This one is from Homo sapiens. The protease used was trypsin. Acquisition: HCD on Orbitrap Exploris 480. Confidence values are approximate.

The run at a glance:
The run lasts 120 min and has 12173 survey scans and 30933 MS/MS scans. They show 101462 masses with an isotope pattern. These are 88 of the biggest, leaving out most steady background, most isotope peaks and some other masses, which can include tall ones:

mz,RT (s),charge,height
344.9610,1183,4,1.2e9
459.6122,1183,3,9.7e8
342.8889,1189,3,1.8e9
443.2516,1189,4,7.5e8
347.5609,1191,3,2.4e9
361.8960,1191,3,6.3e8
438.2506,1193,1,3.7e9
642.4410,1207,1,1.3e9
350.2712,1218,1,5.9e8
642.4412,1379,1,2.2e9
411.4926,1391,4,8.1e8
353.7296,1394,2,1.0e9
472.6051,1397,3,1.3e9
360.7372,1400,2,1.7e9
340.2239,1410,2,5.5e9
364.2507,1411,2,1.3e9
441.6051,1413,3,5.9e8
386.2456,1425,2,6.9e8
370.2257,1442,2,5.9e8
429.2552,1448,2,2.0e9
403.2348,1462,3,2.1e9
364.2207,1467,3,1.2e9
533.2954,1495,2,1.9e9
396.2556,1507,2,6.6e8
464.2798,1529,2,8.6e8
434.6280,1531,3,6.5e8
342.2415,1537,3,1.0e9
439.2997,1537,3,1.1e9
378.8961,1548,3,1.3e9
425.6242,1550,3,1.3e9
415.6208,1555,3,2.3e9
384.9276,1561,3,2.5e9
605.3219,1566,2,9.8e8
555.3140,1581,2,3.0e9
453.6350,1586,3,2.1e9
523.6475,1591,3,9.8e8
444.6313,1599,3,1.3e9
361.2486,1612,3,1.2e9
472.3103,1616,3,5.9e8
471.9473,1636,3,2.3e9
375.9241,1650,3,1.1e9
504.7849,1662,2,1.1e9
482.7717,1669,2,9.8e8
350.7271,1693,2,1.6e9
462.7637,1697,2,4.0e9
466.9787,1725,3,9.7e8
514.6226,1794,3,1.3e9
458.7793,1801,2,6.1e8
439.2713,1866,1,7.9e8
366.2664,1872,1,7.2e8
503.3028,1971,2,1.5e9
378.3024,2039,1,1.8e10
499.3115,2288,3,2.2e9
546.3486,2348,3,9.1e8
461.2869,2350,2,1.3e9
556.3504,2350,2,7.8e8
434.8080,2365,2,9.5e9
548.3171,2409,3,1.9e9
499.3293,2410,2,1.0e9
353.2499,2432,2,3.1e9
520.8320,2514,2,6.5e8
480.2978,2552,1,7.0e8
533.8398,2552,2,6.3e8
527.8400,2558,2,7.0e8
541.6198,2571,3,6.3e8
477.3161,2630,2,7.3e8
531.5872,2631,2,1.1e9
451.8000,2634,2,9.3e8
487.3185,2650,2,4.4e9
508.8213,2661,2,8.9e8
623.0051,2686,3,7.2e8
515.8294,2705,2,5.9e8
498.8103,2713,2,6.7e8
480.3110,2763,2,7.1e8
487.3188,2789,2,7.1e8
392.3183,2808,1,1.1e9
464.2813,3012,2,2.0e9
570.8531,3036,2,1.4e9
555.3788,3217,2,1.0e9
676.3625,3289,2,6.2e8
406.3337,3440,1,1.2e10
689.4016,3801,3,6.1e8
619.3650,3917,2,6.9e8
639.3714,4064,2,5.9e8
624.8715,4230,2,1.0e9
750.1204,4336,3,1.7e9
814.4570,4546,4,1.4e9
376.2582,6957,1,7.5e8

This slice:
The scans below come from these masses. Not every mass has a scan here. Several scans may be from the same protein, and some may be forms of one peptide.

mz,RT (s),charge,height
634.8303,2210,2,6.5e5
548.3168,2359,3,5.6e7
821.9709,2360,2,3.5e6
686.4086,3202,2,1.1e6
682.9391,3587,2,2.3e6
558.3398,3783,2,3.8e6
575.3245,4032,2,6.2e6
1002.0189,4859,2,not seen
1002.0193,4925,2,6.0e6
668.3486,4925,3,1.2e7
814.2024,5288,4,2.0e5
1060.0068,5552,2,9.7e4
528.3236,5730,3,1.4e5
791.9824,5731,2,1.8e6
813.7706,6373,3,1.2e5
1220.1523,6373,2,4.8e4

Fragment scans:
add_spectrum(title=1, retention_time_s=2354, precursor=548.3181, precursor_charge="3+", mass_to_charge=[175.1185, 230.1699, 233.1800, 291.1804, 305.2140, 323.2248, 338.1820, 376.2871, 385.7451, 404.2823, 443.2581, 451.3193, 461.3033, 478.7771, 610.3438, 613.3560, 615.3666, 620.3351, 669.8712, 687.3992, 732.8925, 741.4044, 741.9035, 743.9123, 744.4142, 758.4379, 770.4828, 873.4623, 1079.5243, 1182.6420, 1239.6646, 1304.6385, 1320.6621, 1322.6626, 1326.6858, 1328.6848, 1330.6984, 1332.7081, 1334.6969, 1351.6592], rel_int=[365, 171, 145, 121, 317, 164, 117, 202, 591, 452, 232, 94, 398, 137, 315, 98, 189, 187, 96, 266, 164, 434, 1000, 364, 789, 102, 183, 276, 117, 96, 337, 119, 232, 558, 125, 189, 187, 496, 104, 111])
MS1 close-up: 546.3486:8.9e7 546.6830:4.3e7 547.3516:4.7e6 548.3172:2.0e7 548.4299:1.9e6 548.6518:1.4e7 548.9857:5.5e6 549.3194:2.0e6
Fragment annotation: [(175.1185, "y1"), (305.2140, "cleaved tag"), (338.1820, "y2"), (376.2871, "a1"), (385.7451, "y3(2+)"), (404.2823, "b1"), (443.2581, "y4(2+)"), (461.3033, "b2"), (478.7771, "y5(2+)"), (620.3351, "y8(2+)"), (687.3992, "b4"), (758.4379, "b5"), (770.4828, "y3"), (873.4623, "b6"), (1182.6420, "y7"), (1239.6646, "y8")]
Best candidate: [+304.2071]-VGPEADK[+304.2071]YR
Certainty: confident, 99%

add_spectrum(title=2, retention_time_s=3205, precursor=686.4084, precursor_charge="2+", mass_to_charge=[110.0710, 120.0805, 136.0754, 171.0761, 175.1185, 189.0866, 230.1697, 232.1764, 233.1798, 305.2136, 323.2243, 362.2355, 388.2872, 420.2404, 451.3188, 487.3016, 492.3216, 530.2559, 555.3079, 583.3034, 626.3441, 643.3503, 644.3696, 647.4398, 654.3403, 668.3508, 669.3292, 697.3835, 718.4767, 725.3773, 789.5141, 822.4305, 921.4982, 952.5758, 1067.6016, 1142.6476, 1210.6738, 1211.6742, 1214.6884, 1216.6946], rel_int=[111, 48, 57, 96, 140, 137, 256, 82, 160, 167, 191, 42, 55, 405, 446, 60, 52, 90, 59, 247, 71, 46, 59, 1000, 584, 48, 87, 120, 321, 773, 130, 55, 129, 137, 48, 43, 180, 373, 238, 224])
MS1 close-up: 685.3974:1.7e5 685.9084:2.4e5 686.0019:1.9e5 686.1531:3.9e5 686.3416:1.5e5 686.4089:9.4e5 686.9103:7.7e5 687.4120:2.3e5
Fragment annotation: [(136.0754, "Imm-Y"), (305.2136, "cleaved tag"), (420.2404, "b1"), (451.3188, "y1"), (555.3079, "a2"), (583.3034, "b2"), (626.3441, "a3"), (647.4398, "y3"), (654.3403, "b3"), (697.3835, "a4"), (718.4767, "y4"), (725.3773, "b4"), (789.5141, "y5"), (822.4305, "b5"), (921.4982, "b6"), (952.5758, "y6")]
Best candidate: [+304.2071]-DYAAPVK[+304.2071]
Certainty: confident, 99%

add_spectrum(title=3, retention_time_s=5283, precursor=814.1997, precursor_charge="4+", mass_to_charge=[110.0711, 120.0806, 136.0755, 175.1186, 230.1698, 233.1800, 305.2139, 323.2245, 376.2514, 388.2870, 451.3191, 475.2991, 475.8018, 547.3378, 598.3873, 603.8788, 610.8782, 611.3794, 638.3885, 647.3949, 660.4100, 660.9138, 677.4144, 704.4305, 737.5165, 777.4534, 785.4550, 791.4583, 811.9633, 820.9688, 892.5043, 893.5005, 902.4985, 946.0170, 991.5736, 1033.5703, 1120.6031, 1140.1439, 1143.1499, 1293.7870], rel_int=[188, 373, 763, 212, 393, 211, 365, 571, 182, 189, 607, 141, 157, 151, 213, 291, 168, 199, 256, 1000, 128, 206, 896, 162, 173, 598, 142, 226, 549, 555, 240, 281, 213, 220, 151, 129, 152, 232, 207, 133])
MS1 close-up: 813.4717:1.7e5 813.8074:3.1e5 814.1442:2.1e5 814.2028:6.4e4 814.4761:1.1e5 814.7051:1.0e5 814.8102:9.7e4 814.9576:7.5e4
Fragment annotation: [(136.0755, "Imm-Y"), (305.2139, "cleaved tag"), (547.3378, "b7(2+)"), (603.8788, "b8(2+)"), (638.3885, "b9-18(2+)"), (647.3949, "b9(2+)"), (677.4144, "y3"), (777.4534, "b11(2+)"), (791.4583, "y4"), (811.9633, "b12-18(2+)"), (820.9688, "b12(2+)"), (892.5043, "y5"), (893.5005, "b13-18(2+)"), (902.4985, "b13(2+)"), (946.0170, "b14(2+)"), (991.5736, "y6"), (1293.7870, "b9")]
Best candidate: [+304.2071]-RYTIAALLSPYSYSTTAVVTNPK[+304.2071]E
Certainty: fairly confident, 90%

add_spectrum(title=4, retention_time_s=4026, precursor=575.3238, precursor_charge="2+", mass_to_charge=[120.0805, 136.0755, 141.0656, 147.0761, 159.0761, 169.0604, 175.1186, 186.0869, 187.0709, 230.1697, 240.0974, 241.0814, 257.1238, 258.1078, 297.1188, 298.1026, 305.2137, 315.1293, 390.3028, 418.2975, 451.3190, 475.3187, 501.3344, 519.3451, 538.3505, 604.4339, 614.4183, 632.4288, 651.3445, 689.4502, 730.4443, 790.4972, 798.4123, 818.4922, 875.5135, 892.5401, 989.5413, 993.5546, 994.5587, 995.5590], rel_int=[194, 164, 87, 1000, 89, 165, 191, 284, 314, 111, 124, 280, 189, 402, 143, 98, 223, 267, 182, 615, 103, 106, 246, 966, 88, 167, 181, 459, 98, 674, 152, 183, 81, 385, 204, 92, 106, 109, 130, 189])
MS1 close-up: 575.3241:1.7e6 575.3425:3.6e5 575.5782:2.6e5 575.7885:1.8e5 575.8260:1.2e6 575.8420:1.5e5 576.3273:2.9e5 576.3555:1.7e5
Fragment annotation: [(147.0761, "y1"), (159.0761, "internal GE-28"), (169.0604, "internal GE-18"), (186.0869, "internal GQ"), (187.0709, "internal GE"), (257.1238, "y2-18"), (258.1078, "y2-17"), (305.2137, "cleaved tag"), (315.1293, "y3-17"), (390.3028, "a1"), (418.2975, "b1"), (501.3344, "b2-18"), (519.3451, "b2"), (604.4339, "a3"), (614.4183, "b3-18"), (632.4288, "b3"), (689.4502, "b4"), (790.4972, "a5"), (818.4922, "b5"), (875.5135, "b6")]
Best candidate: [+304.2071]-LTIGEGQQ
Certainty: confident, 99%

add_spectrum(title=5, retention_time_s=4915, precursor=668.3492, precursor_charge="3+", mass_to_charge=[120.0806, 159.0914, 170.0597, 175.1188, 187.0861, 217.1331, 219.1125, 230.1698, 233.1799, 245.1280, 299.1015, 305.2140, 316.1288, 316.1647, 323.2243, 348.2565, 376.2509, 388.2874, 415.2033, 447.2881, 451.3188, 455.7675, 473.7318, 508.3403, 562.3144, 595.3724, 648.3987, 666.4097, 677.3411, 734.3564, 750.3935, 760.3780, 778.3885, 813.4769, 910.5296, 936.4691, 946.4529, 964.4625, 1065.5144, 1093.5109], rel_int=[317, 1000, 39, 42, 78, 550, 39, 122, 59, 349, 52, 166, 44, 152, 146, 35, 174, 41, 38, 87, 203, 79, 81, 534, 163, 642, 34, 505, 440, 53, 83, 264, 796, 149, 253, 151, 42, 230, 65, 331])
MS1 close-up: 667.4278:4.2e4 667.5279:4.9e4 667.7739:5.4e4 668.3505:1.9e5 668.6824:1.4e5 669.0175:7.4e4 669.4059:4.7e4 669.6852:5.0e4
Fragment annotation: [(120.0806, "Imm-F"), (159.0914, "Imm-W"), (217.1331, "internal PF-28"), (219.1125, "internal FA"), (245.1280, "internal PF"), (305.2140, "cleaved tag"), (316.1288, "internal WE"), (316.1647, "internal PFA"), (348.2565, "a1"), (376.2509, "b1"), (447.2881, "b2"), (451.3188, "y1"), (455.7675, "y6(2+)"), (508.3403, "y2"), (562.3144, "b3"), (595.3724, "y3"), (648.3987, "y4-18"), (666.4097, "y4"), (677.3411, "b4"), (750.3935, "a5"), (760.3780, "b5-18"), (778.3885, "b5"), (813.4769, "y5"), (910.5296, "y6"), (936.4691, "a6"), (946.4529, "b6-18"), (964.4625, "b6"), (1065.5144, "a7"), (1093.5109, "b7")]
Best candidate: [+304.2071]-AADDTWEPFASGK[+304.2071]
Certainty: confident, 99%

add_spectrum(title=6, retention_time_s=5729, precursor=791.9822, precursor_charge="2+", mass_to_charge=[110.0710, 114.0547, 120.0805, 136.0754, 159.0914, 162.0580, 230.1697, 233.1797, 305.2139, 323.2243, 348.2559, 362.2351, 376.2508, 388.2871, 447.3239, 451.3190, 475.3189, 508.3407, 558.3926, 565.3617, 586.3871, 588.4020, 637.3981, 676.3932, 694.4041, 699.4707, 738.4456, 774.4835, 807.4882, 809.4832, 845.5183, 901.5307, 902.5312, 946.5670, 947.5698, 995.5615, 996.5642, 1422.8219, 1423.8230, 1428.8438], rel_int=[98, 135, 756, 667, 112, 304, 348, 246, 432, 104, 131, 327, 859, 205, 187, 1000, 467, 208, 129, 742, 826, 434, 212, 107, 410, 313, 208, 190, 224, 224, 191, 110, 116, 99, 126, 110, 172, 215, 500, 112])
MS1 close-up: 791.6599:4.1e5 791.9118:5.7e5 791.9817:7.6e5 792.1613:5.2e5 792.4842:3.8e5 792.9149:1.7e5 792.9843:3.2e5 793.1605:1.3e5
Fragment annotation: [(159.0914, "Imm-W"), (305.2139, "cleaved tag"), (362.2351, "b1"), (447.3239, "a2"), (451.3190, "y1"), (475.3189, "b2"), (588.4020, "b3"), (637.3981, "y2"), (738.4456, "y3"), (774.4835, "b4"), (809.4832, "y4"), (845.5183, "b5"), (946.5670, "b6"), (995.5615, "y5")]
Best candidate: [+304.2071]-GIIWATWK[+304.2071]
Certainty: confident, 99%

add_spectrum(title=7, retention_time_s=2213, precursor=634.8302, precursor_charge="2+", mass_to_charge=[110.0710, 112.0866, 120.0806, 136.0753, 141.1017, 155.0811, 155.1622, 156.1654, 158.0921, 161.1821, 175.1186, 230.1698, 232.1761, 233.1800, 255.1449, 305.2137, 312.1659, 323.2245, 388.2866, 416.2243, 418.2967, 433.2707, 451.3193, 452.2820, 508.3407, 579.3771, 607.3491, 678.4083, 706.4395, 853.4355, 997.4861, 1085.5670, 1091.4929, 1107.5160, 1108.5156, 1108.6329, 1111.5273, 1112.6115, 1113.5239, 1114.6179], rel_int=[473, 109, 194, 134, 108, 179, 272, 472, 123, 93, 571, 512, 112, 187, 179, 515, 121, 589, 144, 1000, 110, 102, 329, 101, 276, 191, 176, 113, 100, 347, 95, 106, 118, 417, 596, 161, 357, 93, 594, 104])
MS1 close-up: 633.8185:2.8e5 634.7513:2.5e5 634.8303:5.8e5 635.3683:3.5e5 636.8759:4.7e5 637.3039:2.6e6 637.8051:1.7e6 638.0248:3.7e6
Fragment annotation: [(112.0866, "Imm-R-17"), (120.0806, "Imm-F"), (158.0921, "y1-17"), (175.1186, "y1"), (255.1449, "y2-17"), (305.2137, "cleaved tag"), (312.1659, "y3-17"), (416.2243, "y4"), (452.2820, "b1"), (853.4355, "b5"), (997.4861, "b7")]
Best candidate: [+304.2071]-FTANDSGPR
Certainty: confident, 98%

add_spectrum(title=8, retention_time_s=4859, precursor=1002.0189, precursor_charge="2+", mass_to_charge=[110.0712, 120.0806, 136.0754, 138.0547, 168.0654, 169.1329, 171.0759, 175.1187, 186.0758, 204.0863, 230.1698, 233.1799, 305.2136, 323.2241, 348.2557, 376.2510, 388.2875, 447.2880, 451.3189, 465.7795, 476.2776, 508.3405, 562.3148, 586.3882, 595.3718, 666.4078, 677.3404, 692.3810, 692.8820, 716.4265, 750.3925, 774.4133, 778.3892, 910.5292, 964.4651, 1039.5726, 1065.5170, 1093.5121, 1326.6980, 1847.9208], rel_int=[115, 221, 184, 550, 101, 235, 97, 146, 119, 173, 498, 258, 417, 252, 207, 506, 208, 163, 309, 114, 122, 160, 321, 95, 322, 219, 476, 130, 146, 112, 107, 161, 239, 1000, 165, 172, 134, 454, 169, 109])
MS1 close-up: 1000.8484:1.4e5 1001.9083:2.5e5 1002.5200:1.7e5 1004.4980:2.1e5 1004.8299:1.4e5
The same neutral mass as scan 5, at another charge. Shared peaks include scan 5's b5, b6, b7, y1, y2, y3, y4 and y6.
Fragment annotation: [(120.0806, "Imm-F"), (305.2136, "cleaved tag"), (348.2557, "a1"), (376.2510, "b1"), (447.2880, "b2"), (451.3189, "y1"), (508.3405, "y2"), (562.3148, "b3"), (595.3718, "y3"), (666.4078, "y4"), (677.3404, "b4"), (750.3925, "a5"), (778.3892, "b5"), (910.5292, "y6"), (964.4651, "b6"), (1039.5726, "y7"), (1065.5170, "a7"), (1093.5121, "b7"), (1326.6980, "y9")]
Best candidate: [+304.2071]-AADDTWEPFASGK[+304.2071]
Certainty: confident, 99%

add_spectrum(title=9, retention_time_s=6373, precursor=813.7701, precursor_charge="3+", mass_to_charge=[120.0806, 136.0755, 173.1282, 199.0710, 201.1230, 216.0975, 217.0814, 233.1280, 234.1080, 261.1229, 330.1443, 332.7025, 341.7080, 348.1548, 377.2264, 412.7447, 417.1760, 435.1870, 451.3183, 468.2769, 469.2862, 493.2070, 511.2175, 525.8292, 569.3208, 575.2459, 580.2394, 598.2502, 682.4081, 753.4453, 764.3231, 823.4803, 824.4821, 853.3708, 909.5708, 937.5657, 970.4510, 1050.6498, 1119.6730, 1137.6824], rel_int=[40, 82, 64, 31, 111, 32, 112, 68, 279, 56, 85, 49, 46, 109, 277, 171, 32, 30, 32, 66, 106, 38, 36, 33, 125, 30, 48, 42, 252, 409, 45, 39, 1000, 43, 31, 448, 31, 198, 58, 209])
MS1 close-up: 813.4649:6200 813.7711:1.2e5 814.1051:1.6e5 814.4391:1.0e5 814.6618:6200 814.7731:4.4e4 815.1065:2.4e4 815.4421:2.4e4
Fragment annotation: [(136.0755, "Imm-Y"), (173.1282, "internal LS-28"), (201.1230, "internal LS"), (216.0975, "y2-18"), (217.0814, "y2-17"), (233.1280, "internal PY-28"), (234.1080, "y2"), (261.1229, "internal PY"), (330.1443, "internal SPY-18"), (348.1548, "internal SPY"), (435.1870, "internal SPYS"), (468.2769, "b1"), (511.2175, "internal PYSY"), (569.3208, "b2"), (598.2502, "internal PYSYS"), (682.4081, "b3"), (753.4453, "b4"), (824.4821, "b5"), (909.5708, "a6"), (937.5657, "b6"), (1050.6498, "b7"), (1119.6730, "b8-18"), (1137.6824, "b8")]
Best candidate: [+304.2071]-YTIAALLSPYSYSTTAVVTN
Certainty: fairly confident, 90%

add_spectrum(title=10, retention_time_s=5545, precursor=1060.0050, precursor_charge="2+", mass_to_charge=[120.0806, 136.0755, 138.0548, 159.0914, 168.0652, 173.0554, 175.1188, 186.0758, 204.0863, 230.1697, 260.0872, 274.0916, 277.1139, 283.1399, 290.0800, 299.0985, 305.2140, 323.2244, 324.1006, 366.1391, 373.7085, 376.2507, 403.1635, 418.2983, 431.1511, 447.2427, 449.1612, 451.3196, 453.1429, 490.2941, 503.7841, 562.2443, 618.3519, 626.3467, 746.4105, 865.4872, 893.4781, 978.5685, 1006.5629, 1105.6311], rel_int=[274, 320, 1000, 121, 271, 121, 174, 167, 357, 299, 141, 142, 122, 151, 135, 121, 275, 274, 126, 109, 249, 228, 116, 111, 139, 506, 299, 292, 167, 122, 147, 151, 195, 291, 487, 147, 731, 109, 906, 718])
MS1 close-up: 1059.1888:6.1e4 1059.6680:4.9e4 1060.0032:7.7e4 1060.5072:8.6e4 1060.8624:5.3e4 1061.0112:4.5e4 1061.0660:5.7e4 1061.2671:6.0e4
Fragment annotation: [(120.0806, "Imm-F"), (136.0755, "Imm-Y"), (173.0554, "y2-17"), (260.0872, "y3-17"), (277.1139, "y3"), (290.0800, "internal C[+57.0215]E"), (305.2140, "cleaved tag"), (324.1006, "internal YC[+57.0215]"), (376.2507, "b1"), (403.1635, "internal C[+57.0215]EI"), (431.1511, "y5-18"), (449.1612, "y5"), (453.1429, "internal YC[+57.0215]E"), (490.2941, "b2"), (562.2443, "y6"), (618.3519, "b3"), (746.4105, "b4"), (865.4872, "a5"), (893.4781, "b5"), (978.5685, "a6"), (1006.5629, "b6"), (1105.6311, "b7")]
Best candidate: [+304.2071]-ANQQFLVYC[+57.0215]EIDGSGN
Certainty: confident, 99%

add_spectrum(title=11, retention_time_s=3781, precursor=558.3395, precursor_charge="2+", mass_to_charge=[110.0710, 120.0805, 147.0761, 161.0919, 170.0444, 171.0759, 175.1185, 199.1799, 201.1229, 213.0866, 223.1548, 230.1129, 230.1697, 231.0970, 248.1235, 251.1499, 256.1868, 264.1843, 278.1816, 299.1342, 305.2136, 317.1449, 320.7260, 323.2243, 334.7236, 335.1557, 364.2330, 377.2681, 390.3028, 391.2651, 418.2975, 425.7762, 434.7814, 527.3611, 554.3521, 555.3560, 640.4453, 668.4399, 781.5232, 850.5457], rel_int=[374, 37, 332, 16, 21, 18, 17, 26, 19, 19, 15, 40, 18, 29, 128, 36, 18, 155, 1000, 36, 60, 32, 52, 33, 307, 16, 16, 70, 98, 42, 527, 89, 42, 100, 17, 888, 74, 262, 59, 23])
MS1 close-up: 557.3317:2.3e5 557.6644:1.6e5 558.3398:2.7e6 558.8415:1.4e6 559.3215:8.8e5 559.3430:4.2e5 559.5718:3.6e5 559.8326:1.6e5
Fragment annotation: [(110.0710, "Imm-H"), (147.0761, "y1"), (201.1229, "internal IS"), (223.1548, "internal HL-28"), (230.1129, "y2-18"), (231.0970, "y2-17"), (248.1235, "y2"), (251.1499, "internal HL"), (305.2136, "cleaved tag"), (317.1449, "y3-18"), (335.1557, "y3"), (364.2330, "internal HLI"), (390.3028, "a1"), (391.2651, "b4(2+)"), (418.2975, "b1"), (425.7762, "b5-18(2+)"), (434.7814, "b5(2+)"), (527.3611, "a2"), (555.3560, "b2"), (640.4453, "a3"), (668.4399, "b3"), (781.5232, "b4"), (850.5457, "b5-18")]
Best candidate: [+304.2071]-IHLISTQ
Certainty: confident, 99%

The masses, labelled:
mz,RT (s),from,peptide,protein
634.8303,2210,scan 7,[+304.2071]-FTANDSGPR,TTR
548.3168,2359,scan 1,[+304.2071]-VGPEADK[+304.2071]YR,FGG
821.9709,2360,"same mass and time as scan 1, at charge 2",[+304.2071]-VGPEADK[+304.2071]YR,FGG
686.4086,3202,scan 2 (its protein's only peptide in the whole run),[+304.2071]-DYAAPVK[+304.2071],IGHV3-15 (rests on one peptide)
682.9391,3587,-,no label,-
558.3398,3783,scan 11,[+304.2071]-IHLISTQ,FGG
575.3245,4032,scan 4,[+304.2071]-LTIGEGQQ,FGG
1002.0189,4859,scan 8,[+304.2071]-AADDTWEPFASGK[+304.2071],TTR
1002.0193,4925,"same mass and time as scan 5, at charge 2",[+304.2071]-AADDTWEPFASGK[+304.2071],TTR
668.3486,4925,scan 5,[+304.2071]-AADDTWEPFASGK[+304.2071],TTR
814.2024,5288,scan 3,[+304.2071]-RYTIAALLSPYSYSTTAVVTNPK[+304.2071]E,TTR
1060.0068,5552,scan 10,[+304.2071]-ANQQFLVYC[+57.0215]EIDGSGN,FGG
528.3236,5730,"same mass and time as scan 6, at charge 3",[+304.2071]-GIIWATWK[+304.2071],FGG
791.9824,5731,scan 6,[+304.2071]-GIIWATWK[+304.2071],FGG
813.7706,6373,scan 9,[+304.2071]-YTIAALLSPYSYSTTAVVTN,TTR
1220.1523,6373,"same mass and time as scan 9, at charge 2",[+304.2071]-YTIAALLSPYSYSTTAVVTN,TTR

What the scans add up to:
- Scans 1, 4, 6, 10 and 11: 5 peptides of Fibrinogen gamma chain (FGG, P02679). These scans cover residues 200-215, 259-265, 293-301, 392-399 and 418-425 of its 453 residues.
- Scans 3, 5, 7, 8 and 9: 4 peptides of Transthyretin (TTR, P02766). These scans cover residues 56-68 and 115-147 of its 147 residues.